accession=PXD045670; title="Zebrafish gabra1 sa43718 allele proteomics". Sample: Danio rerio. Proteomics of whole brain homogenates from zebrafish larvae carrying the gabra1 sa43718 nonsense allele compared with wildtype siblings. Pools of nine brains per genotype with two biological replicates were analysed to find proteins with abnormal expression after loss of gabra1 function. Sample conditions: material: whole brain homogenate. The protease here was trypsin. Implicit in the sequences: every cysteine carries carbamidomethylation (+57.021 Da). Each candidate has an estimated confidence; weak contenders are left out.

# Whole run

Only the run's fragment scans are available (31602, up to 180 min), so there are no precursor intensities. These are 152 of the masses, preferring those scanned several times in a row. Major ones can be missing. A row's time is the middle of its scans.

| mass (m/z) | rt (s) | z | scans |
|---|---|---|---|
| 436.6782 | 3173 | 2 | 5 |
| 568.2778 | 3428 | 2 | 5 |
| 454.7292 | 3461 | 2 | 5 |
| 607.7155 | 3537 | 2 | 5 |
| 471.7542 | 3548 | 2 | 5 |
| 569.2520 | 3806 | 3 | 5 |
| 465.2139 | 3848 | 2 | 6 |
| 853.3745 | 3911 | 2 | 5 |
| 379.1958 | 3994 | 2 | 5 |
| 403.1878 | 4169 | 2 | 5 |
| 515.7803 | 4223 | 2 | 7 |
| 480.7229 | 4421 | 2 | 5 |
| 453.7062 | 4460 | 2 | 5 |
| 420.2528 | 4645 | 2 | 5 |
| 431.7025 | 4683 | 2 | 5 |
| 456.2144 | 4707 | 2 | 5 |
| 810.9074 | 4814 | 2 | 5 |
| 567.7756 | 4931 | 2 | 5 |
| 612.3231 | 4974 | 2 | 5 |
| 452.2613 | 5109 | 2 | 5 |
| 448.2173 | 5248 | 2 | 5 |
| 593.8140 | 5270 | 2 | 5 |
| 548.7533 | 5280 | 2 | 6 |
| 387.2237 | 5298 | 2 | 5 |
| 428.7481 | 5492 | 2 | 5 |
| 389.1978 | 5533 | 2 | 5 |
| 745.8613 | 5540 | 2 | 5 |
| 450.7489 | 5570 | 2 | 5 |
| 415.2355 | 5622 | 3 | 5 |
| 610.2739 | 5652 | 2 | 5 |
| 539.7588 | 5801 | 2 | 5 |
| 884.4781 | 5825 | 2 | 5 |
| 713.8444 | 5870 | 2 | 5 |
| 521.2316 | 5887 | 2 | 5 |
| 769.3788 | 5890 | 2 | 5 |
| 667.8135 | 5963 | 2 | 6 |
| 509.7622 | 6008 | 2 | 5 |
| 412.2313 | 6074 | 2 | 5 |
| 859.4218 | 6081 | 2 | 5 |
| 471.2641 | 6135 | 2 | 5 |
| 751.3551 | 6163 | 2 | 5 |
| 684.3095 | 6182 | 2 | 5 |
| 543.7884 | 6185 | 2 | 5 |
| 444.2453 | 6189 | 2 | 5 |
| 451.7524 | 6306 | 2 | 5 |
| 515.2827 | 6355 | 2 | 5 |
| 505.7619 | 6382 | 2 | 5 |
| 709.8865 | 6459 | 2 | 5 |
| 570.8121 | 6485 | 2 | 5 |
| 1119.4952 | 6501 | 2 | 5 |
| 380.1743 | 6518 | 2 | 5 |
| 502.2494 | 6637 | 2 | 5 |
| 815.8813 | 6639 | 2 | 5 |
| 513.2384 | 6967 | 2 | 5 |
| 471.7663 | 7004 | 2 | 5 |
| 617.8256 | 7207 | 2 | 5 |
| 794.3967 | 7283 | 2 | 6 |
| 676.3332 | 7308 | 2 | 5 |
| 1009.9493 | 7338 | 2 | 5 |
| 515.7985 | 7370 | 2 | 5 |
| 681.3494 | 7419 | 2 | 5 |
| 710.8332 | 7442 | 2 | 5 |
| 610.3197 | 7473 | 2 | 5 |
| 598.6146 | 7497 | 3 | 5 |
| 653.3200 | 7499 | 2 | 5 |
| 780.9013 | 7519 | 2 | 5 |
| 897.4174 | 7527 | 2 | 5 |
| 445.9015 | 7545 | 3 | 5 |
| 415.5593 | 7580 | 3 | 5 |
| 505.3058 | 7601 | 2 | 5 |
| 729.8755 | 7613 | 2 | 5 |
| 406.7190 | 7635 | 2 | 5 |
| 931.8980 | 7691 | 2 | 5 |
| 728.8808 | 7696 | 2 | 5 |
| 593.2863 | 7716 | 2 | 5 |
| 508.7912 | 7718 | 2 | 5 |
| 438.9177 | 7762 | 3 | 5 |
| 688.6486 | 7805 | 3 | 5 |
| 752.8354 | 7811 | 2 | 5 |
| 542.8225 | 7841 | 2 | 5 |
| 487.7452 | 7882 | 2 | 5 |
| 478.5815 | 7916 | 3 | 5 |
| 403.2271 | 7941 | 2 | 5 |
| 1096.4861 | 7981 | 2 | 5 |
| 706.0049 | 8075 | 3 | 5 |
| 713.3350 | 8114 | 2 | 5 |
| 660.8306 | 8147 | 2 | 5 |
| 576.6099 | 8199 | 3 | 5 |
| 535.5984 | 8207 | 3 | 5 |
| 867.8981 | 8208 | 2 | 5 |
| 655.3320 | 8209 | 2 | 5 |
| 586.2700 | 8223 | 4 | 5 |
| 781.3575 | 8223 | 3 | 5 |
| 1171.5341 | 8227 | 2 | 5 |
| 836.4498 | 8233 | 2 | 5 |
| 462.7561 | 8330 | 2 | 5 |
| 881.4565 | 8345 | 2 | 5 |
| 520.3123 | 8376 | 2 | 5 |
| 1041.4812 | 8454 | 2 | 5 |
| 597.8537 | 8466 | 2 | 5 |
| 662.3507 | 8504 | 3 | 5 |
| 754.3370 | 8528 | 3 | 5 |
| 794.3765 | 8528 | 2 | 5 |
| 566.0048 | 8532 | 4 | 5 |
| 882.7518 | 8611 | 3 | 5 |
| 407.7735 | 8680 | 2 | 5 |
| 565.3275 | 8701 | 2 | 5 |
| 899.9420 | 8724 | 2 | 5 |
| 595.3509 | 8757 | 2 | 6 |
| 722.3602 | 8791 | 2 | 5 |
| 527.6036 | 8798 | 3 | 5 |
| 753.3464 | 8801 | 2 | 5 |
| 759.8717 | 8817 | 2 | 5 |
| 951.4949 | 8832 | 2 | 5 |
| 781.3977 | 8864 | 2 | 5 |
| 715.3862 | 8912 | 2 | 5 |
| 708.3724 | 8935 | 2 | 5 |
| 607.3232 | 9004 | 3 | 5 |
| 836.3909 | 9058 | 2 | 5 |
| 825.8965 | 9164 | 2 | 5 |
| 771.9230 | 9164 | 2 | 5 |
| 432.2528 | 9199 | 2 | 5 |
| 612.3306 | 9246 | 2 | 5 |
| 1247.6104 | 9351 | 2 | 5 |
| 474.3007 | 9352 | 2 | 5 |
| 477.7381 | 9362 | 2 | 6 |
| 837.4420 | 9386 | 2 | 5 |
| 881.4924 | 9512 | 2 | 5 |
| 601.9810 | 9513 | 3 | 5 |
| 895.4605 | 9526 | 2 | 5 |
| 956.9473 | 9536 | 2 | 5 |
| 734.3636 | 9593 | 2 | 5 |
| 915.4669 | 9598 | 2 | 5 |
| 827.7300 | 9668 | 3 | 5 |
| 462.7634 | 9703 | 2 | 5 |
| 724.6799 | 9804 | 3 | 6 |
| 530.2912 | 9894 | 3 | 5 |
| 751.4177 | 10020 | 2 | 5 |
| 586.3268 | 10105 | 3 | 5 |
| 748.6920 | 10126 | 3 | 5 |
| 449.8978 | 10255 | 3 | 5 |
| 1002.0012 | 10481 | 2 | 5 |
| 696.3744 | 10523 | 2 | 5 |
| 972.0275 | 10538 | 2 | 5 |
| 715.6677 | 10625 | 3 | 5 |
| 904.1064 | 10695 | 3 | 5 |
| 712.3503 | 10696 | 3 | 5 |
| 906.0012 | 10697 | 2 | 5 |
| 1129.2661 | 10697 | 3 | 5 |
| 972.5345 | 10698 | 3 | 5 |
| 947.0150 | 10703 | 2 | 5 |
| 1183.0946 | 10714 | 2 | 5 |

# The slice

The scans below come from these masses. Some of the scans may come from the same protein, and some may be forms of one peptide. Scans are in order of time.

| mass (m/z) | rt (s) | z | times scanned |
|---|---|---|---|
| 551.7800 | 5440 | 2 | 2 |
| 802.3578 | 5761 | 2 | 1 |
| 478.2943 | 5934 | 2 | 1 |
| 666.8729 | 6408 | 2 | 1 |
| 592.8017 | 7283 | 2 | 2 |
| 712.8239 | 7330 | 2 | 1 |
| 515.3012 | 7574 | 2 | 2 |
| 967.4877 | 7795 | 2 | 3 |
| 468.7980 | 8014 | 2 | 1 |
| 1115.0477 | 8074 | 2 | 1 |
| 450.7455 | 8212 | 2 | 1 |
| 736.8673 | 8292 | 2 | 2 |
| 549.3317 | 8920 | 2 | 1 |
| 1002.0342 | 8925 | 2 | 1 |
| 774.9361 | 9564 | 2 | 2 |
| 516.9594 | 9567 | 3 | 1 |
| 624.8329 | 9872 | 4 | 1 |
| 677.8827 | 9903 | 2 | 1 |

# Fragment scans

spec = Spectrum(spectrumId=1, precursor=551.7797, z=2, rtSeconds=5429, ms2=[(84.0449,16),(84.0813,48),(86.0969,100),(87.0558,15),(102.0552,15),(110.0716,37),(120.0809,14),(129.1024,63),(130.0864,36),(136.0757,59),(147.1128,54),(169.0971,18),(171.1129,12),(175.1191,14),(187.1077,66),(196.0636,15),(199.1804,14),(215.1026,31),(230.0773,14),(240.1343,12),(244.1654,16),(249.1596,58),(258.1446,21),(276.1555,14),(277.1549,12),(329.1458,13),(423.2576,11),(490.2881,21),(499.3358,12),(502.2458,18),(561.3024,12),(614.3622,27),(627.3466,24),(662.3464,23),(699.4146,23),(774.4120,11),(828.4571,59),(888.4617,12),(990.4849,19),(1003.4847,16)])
Peak identities:
- y1, 147.1128
- y2, 276.1555
- y4, 490.2881
- y5, 627.3466
- y6, 774.4120
- y7, 888.4617
- y8, 1003.4847
- y8 2+, 502.2458
- b2, 215.1026
- b3, 329.1458
- y1-H2O, 129.1024
- y1-NH3, 130.0864
- y2-H2O, 258.1446
- a2, 187.1077
- internal DN, 230.0773
- Imm-E-H2O, 84.0449
- Imm-K-NH3, 84.0813
- Imm-L/I, 86.0969
- Imm-N, 87.0558
- Imm-E, 102.0552
- Imm-H, 110.0716
- Imm-F, 120.0809
Peptide candidates:
1. VDNFHTIEK - 0.99

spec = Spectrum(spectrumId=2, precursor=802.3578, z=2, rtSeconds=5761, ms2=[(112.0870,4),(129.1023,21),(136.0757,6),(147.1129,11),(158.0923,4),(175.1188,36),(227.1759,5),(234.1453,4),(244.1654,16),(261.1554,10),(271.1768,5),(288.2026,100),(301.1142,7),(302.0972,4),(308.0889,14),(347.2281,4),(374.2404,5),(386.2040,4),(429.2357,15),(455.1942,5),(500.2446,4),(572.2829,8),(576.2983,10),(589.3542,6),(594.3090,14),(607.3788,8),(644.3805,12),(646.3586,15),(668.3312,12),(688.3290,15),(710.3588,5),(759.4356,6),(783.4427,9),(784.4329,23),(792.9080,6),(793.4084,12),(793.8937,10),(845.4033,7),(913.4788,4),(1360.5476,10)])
Peak identities:
- y1, 147.1129
- y2, 244.1654
- b3, 302.0972
- b12, 1360.5476
- y1-H2O, 129.1023
- Imm-R-NH3, 112.0870
Peptide candidates:
1. DADEGLESREEEPK - 0.60

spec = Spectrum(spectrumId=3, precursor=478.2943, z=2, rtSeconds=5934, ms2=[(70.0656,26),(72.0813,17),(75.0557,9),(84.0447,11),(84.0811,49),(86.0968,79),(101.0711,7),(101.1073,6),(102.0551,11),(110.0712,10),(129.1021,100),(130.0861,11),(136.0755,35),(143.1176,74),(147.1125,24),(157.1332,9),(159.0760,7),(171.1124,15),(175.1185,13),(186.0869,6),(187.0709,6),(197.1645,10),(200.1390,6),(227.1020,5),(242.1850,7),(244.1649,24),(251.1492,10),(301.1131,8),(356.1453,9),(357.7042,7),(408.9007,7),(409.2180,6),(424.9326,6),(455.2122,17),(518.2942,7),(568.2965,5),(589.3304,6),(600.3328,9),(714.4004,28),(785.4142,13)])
Peak identities:
- y1, 147.1125
- y6, 714.4004
- y6 2+, 357.7042
- b2, 242.1850
- y1-H2O, 129.1021
- y1-NH3, 130.0861
- y5-NH3, 600.3328
- a1, 101.1073
- internal PEE, 356.1453
- internal PEEV, 455.2122
- internal PEEVI, 568.2965
- Imm-P, 70.0656
- Imm-V, 72.0813
- Imm-E-H2O, 84.0447
- Imm-K-NH3, 84.0811
- Imm-L/I, 86.0968
- Imm-E, 102.0551
Peptide candidates:
1. KLPEEVIK - 0.90

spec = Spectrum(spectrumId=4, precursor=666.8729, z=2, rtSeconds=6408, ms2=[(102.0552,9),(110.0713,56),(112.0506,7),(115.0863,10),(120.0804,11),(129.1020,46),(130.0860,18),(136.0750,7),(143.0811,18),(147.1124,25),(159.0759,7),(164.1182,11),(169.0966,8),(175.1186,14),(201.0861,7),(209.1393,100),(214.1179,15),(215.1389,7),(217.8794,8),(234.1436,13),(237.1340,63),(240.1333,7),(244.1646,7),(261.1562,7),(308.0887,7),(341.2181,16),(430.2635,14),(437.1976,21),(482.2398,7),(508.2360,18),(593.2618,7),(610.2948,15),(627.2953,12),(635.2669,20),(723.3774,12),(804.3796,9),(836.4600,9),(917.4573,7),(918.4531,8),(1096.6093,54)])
Peak identities:
- y1, 147.1124
- y2, 261.1562
- y11, 1096.6093
- b2, 237.1340
- y1-H2O, 129.1020
- y1-NH3, 130.0860
- a2, 209.1393
- internal NV, 214.1179
- internal VQI, 341.2181
- Imm-H, 110.0713
Peptide candidates:
1. HVPGGGNVQILNK - 0.90

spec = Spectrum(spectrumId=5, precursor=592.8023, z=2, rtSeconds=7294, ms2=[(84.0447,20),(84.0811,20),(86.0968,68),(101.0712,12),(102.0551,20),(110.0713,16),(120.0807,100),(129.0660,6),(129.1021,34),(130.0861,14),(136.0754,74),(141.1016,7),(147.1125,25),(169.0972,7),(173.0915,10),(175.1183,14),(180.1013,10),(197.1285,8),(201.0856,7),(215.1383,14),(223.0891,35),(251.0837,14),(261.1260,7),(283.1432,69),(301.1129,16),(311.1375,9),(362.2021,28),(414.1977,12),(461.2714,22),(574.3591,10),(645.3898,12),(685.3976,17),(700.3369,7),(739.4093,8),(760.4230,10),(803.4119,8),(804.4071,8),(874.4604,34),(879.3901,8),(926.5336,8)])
Peak identities:
- y1, 147.1125
- y3, 362.2021
- y4, 461.2714
- y5, 574.3591
- y6, 645.3898
- y7, 760.4230
- y8, 874.4604
- b2, 311.1375
- y1-H2O, 129.1021
- y1-NH3, 130.0861
- a2, 283.1432
- internal NDA, 301.1129
- internal NDAI, 414.1977
- Imm-Q-NH3, 84.0447
- Imm-K-NH3, 84.0811
- Imm-L/I, 86.0968
- Imm-Q, 101.0712
- Imm-F, 120.0807
- Imm-Y, 136.0754
Peptide candidates:
1. FYNDAIVSQK - 0.99

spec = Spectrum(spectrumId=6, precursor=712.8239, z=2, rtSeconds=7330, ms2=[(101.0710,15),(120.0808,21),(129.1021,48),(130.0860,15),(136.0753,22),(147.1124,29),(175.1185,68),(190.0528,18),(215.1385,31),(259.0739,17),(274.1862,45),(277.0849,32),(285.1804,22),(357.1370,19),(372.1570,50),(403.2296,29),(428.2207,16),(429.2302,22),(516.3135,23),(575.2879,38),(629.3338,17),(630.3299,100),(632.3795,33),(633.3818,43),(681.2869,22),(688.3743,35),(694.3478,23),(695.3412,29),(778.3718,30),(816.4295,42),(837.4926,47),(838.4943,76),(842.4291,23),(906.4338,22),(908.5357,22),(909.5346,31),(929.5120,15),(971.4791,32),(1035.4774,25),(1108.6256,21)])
Peak identities:
- y1, 175.1185
- y2, 274.1862
- y3, 403.2296
- y4, 516.3135
- y6, 778.3718
- y7, 906.4338
- y8, 1035.4774
- y8-CH4SO, 971.4791
- b3-H2O, 372.1570
- a2, 215.1385
- Imm-Q, 101.0710
Peptide candidates:
1. ELM(+15.99)EQM(+15.99)DLEVR - 0.98

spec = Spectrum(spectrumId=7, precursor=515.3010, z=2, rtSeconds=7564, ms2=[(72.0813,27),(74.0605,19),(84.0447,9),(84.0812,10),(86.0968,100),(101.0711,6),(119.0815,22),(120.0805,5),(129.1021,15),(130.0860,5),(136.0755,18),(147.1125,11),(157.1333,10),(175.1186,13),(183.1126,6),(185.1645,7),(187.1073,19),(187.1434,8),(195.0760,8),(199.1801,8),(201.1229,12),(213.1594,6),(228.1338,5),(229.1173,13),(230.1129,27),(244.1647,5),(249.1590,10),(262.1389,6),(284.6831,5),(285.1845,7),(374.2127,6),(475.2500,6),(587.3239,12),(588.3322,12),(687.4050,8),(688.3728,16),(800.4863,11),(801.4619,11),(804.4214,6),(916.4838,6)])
Peak identities:
- y1, 147.1125
- y2, 262.1389
- y4, 475.2500
- y5, 588.3322
- y6, 687.4050
- y7, 800.4863
- b2, 230.1129
- y1-H2O, 129.1021
- y1-NH3, 130.0860
- a1, 74.0605
- internal LV-CO, 185.1645
- internal LV, 213.1594
- internal LN, 228.1338
- Imm-V, 72.0813
- Imm-Q-NH3, 84.0447
- Imm-K-NH3, 84.0812
- Imm-L/I, 86.0968
- Imm-Q, 101.0711
Peptide candidates:
1. TQLVLNVDK - 0.99
Probably co-isolated: LDLTNVQAR, charge 2, m/z 515.29; its peaks: y1 175.1186, b2 229.1173, y3 374.2127, y5 587.3239, y6 688.3728, y8 916.4838

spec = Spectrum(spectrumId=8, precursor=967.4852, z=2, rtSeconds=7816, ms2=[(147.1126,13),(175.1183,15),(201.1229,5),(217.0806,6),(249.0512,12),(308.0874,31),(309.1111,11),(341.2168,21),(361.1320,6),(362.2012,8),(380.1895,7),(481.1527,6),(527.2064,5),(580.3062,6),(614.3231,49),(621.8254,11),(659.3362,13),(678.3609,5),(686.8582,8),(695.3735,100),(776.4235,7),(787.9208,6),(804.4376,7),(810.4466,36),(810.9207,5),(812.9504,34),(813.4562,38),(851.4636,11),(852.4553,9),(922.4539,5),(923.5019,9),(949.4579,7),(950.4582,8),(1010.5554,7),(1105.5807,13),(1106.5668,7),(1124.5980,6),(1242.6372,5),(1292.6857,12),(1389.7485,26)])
Peak identities:
- y1, 147.1126
- y7, 614.3231
- y9, 810.4466
- y11, 1010.5554
- y12, 1124.5980
- y14, 1292.6857
- y15, 1389.7485
- y15 2+, 695.3735
- b2, 217.0806
- b4, 361.1320
- y2-NH3, 201.1229
- y15-NH3 2+, 686.8582
- b6-H2O, 527.2064
- internal PPAN, 380.1895
- internal PPANSL, 580.3062
Peptide candidates:
1. SEGSPSPPANSLPVPAGNGAK - 0.90

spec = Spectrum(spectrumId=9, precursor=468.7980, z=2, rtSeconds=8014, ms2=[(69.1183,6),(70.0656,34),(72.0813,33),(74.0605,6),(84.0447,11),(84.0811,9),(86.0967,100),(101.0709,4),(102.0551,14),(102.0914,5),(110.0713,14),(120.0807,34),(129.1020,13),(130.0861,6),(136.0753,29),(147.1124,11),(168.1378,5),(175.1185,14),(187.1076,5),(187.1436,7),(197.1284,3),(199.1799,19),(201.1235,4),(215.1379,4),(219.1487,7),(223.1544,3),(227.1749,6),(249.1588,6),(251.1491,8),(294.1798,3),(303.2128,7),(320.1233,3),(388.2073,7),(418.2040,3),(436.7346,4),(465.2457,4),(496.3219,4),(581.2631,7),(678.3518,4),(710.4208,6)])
Peak identities:
- y1, 147.1124
- y4, 496.3219
- y6, 710.4208
- b2, 227.1749
- y1-H2O, 129.1020
- y1-NH3, 130.0861
- a2, 199.1799
- internal LH-CO, 223.1544
- internal LH, 251.1491
- internal VDLH, 465.2457
- Imm-V, 72.0813
- Imm-K-NH3, 84.0811
- Imm-L/I, 86.0967
- Imm-H, 110.0713
Peptide candidates:
1. LLVDLHVK - 0.90

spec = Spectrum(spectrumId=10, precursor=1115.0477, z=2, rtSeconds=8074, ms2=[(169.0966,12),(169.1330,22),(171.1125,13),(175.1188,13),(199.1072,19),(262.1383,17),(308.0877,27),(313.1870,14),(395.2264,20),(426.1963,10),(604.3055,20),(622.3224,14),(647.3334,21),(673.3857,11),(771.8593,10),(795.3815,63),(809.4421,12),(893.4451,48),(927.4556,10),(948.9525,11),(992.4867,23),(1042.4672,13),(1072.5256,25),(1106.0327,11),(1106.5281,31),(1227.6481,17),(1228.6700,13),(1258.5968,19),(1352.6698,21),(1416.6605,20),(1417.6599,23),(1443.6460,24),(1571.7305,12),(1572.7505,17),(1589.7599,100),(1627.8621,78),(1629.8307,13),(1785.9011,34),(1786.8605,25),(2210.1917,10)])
Peak identities:
- y2, 262.1383
- y6, 647.3334
- y10, 1072.5256
- y12, 1258.5968
- y15, 1589.7599
- y15 2+, 795.3815
- y17, 1785.9011
- y17 2+, 893.4451
- y19 2+, 992.4867
- y15-H2O, 1571.7305
- y15-NH3, 1572.7505
- b5-H2O, 426.1963
- b7-H2O, 622.3224
- prec-H2O 2+, 1106.0327
- prec-NH3 2+, 1106.5281
- internal GL, 171.1125
- internal TP, 199.1072
- internal PTPV, 395.2264
Peptide candidates:
1. GSTPTPVPSFGEGPRDSQGLDK - 0.90

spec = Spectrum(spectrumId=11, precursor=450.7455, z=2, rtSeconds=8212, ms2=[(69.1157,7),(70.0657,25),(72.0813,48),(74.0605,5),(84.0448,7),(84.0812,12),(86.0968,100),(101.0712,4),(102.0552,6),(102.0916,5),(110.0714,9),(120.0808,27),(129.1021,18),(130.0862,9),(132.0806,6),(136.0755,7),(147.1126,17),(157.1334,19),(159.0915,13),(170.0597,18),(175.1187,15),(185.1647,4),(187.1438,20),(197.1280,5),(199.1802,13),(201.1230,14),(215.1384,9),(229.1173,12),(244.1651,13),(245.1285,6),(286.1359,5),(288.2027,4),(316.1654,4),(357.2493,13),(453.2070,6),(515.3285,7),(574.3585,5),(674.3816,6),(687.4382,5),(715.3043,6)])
Peak identities:
- y1, 147.1126
- y3, 357.2493
- y1-H2O, 129.1021
- y1-NH3, 130.0862
- internal EV-CO, 201.1230
- internal EV, 229.1173
- Imm-P, 70.0657
- Imm-V, 72.0813
- Imm-E-H2O, 84.0448
- Imm-K-NH3, 84.0812
- Imm-L/I, 86.0968
- Imm-E, 102.0552
- Imm-W, 159.0915
Peptide candidates:
1. WEVEPLK - 0.75

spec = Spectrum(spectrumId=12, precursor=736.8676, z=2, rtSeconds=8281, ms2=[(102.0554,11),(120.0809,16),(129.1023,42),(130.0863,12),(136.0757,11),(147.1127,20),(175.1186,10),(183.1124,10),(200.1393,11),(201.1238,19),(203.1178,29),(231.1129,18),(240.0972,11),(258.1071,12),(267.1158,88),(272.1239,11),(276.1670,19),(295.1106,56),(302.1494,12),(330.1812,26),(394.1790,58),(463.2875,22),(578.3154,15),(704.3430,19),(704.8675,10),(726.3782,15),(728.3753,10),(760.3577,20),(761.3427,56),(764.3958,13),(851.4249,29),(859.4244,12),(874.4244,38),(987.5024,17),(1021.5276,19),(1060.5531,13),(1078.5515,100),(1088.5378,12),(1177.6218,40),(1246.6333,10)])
Peak identities:
- y1, 147.1127
- y4, 463.2875
- y5, 578.3154
- y6, 764.3958
- y7, 851.4249
- y9, 1021.5276
- y10, 1078.5515
- y11, 1177.6218
- b2, 295.1106
- b3, 394.1790
- y1-H2O, 129.1023
- y1-NH3, 130.0863
- b2-CH4SO, 231.1129
- b3-CH4SO, 330.1812
- a2, 267.1158
- internal LS-H2O, 183.1124
- internal LS, 201.1238
- Imm-F, 120.0809
Peptide candidates:
1. M(+15.99)FVGGLSWDTSKK with an M+1 precursor - 0.90

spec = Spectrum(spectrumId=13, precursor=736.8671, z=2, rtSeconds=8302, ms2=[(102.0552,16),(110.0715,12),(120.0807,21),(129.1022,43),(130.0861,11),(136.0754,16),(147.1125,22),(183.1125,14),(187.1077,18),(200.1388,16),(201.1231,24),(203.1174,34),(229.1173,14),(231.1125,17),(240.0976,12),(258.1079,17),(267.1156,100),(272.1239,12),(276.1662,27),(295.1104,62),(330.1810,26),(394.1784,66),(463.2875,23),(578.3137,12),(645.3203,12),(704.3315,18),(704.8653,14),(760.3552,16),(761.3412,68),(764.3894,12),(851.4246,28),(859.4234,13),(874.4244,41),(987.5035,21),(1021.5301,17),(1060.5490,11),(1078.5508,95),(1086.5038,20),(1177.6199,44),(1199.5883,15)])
Peak identities:
- y2, 276.1662
- y7, 761.3412
- y8, 874.4244
- y9, 987.5035
- b2, 229.1173
- a1, 102.0552
- a2, 201.1231
Peptide candidates:
1. EVEQLLGPTDDTR - 0.95
Probably co-isolated: M(+15.99)FVGGLSWDTSKK, charge 2, m/z 736.37; its peaks: y1 147.1125, b2 295.1104, b3 394.1784, y4 463.2875, y5 578.3137, y6 764.3894, y7 851.4246, y9 1021.5301, y10 1078.5508, y11 1177.6199

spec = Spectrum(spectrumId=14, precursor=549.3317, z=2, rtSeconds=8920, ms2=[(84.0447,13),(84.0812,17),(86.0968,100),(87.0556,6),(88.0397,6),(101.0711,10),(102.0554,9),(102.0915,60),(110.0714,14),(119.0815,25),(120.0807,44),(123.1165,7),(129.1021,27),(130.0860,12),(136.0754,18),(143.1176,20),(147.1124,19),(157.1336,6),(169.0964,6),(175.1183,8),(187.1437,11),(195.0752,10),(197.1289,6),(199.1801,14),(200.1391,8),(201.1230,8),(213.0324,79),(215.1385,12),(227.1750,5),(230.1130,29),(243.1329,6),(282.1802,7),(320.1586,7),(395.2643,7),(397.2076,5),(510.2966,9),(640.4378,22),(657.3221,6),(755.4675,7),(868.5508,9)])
Peak identities:
- y1, 147.1124
- y6, 640.4378
- y7, 755.4675
- y8, 868.5508
- b2, 230.1130
- y1-H2O, 129.1021
- y1-NH3, 130.0860
- internal PAL, 282.1802
- internal PALL, 395.2643
- internal IDPA, 397.2076
- Imm-Q-NH3, 84.0447
- Imm-K-NH3, 84.0812
- Imm-L/I, 86.0968
- Imm-D, 88.0397
- Imm-Q, 101.0711
Peptide candidates:
1. TQIDPALLVK - 0.90

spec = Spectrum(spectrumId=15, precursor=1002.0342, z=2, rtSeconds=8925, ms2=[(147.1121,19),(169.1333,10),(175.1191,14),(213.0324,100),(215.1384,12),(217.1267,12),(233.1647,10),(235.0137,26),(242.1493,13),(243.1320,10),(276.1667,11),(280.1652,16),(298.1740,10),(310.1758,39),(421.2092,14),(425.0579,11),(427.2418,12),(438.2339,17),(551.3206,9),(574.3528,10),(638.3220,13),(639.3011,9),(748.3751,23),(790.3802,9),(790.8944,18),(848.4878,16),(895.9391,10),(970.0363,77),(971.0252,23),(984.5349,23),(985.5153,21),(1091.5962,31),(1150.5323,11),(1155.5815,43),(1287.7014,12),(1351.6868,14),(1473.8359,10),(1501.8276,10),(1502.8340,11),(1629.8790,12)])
Peak identities:
- y1, 147.1121
- y2, 310.1758
- y3, 438.2339
- y4, 551.3206
- y7, 848.4878
- b4, 427.2418
- b10, 1155.5815
- b12, 1351.6868
- y3-NH3, 421.2092
- b12-CH4SO, 1287.7014
- b14-CH4SO, 1501.8276
- prec-CH4SO 2+, 970.0363
- internal PVT-H2O, 280.1652
- internal PVT, 298.1740
- b14-CH4SO M+1, 1502.8340
Peptide candidates:
1. VNGRPLEM(+15.99)IEPVTLQYK - 0.90

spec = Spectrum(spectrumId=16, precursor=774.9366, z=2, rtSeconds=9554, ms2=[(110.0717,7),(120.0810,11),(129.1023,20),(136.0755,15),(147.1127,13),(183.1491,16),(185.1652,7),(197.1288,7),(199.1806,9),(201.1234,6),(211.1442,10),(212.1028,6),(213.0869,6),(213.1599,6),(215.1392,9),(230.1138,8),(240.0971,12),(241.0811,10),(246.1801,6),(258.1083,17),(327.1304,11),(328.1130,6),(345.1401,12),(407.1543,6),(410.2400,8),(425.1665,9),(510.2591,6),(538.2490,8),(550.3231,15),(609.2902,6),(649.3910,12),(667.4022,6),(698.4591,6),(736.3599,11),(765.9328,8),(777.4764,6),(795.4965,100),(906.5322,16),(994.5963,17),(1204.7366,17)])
Peak identities:
- y1, 147.1127
- y2, 246.1801
- y7, 795.4965
- y9, 994.5963
- y11, 1204.7366
- b2, 258.1083
- b3, 345.1401
- y1-H2O, 129.1023
- y8-NH3, 906.5322
- b2-H2O, 240.0971
- b2-NH3, 241.0811
- b3-H2O, 327.1304
- b3-NH3, 328.1130
- b4-NH3, 425.1665
- b5-NH3, 538.2490
- b6-NH3, 609.2902
- b7-H2O, 736.3599
- a2, 230.1138
- prec-H2O 2+, 765.9328
- internal PL-CO, 183.1491
- internal PL, 211.1442
- internal PLAQ, 410.2400
- internal PPLLE, 550.3231
- internal PPLLEV, 649.3910
Peptide candidates:
1. QESPLAQPPLLEVK - 0.90

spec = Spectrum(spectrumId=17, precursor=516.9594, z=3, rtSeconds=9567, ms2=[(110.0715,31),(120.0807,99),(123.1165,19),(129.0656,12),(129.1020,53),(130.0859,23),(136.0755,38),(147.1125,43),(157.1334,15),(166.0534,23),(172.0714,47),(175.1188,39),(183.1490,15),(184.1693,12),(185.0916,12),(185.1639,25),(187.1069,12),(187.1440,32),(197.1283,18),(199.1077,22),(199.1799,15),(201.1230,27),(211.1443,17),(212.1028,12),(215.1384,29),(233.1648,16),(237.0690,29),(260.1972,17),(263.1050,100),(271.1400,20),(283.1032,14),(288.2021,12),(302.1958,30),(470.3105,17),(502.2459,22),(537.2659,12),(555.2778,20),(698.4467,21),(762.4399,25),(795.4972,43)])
Peak identities:
- y1, 147.1125
- y6, 698.4467
- y7, 795.4972
- b5, 555.2778
- y1-H2O, 129.1020
- y1-NH3, 130.0859
- b5-H2O, 537.2659
Peptide candidates:
1. QESPLAQPPLLEVK - 0.90

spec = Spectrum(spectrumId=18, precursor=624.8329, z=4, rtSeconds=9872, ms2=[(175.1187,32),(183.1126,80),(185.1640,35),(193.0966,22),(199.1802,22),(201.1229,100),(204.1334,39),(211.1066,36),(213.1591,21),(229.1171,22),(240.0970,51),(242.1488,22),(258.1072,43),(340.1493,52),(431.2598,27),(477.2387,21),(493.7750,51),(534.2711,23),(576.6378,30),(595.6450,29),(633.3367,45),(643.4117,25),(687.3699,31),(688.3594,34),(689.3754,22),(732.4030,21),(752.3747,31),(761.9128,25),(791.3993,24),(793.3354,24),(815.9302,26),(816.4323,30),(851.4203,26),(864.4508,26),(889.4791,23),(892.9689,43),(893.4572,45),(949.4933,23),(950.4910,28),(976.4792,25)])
Peak identities:
- y2, 204.1334
- y4, 431.2598
- y6, 643.4117
- y14 2+, 815.9302
- y15 2+, 864.4508
- y15 3+, 576.6378
- y16 2+, 892.9689
- y16 3+, 595.6450
- y17 3+, 633.3367
- b2, 229.1171
- b2-H2O, 211.1066
- b3-H2O, 340.1493
- b7-NH3, 752.3747
- a2, 201.1229
- internal VL-CO, 185.1640
- internal VL, 213.1591
- internal EQ-H2O, 240.0970
- internal QL, 242.1488
- internal EQ, 258.1072
- y14 2+ M+1, 816.4323
Peptide candidates:
1. EVEQLLGPTDDTRYHVLVNLGK - 0.90

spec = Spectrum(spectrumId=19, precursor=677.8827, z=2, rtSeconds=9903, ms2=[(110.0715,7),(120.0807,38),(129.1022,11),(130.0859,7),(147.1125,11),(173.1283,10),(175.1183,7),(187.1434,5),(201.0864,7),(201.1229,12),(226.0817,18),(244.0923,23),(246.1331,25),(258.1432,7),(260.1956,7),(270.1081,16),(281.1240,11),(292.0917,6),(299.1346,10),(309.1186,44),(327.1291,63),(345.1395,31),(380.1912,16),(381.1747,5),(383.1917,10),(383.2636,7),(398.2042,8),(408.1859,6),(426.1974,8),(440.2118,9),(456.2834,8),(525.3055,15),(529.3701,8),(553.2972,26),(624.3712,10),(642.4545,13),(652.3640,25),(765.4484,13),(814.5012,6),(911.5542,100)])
Peak identities:
- y1, 147.1125
- y2, 260.1956
- y5, 529.3701
- y6, 642.4545
- y8, 814.5012
- y9, 911.5542
- y9 2+, 456.2834
- b2, 244.0923
- b3, 345.1395
- y1-H2O, 129.1022
- y1-NH3, 130.0859
- b2-H2O, 226.0817
- b3-H2O, 327.1291
- b4-H2O, 426.1974
- internal TV-CO, 173.1283
- internal TV, 201.1229
- internal PGD, 270.1081
- internal PGDL, 383.1917
- internal LGLV, 383.2636
- internal PGDLG, 440.2118
- internal PGDLGL, 553.2972
Peptide candidates:
1. ENTVPGDLGLVLK - 0.99

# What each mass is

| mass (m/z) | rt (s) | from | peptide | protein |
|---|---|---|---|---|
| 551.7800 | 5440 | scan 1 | VDNFHTIEK | map4l |
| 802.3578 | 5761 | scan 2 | DADEGLESREEEPK (uncertain) | clgn, if the peptide is right |
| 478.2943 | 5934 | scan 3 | KLPEEVIK | snrnp200 |
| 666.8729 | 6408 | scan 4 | HVPGGGNVQILNK | map4l |
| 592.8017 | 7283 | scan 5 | FYNDAIVSQK | snrnp200 |
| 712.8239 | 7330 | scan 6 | ELM(+15.99)EQM(+15.99)DLEVR | vti1a |
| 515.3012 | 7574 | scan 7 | TQLVLNVDK | vti1a |
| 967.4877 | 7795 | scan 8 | SEGSPSPPANSLPVPAGNGAK | map4l |
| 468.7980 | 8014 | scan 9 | LLVDLHVK | rsf1b.1 |
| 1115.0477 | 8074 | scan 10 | GSTPTPVPSFGEGPRDSQGLDK | map4l |
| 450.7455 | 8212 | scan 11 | WEVEPLK (uncertain) | clgn, if the peptide is right |
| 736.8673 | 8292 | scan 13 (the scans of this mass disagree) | EVEQLLGPTDDTR | snrnp200 |
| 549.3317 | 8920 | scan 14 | TQIDPALLVK | rsf1b.1 |
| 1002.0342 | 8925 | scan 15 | VNGRPLEM(+15.99)IEPVTLQYK | rps16 |
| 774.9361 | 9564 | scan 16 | QESPLAQPPLLEVK | map4l |
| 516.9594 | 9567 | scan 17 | QESPLAQPPLLEVK | map4l |
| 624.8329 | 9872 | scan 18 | EVEQLLGPTDDTRYHVLVNLGK | snrnp200 |
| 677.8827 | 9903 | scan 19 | ENTVPGDLGLVLK | clgn |

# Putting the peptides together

- Scans 1, 4, 8, 10, 16 and 17: 5 peptides of Microtubule-associated protein (map4l, E7FBI2). These scans cover residues 532-545, 563-571, 937-949, 1014-1034 and 1040-1061 of its 1067 residues.
- Scans 3, 5, 13 and 18: 4 peptides of Activating signal cointegrator 1 complex subunit 3 (snrnp200, B0S754). These scans cover residues 156-177, 274-283 and 1131-1138 of its 2134 residues.
- Scans 6 and 7: 2 peptides of Vesicle transport through interaction with t-SNAREs 1A (vti1a, A0A2R8Q5I2). These scans cover residues 35-43 and 50-60 of its 224 residues.
- Scans 9 and 14: 2 peptides of Remodeling and spacing factor 1 isoform X1 (rsf1b.1, A0A8M6Z8X0). These scans cover residues 143-150 and 284-293 of its 2046 residues.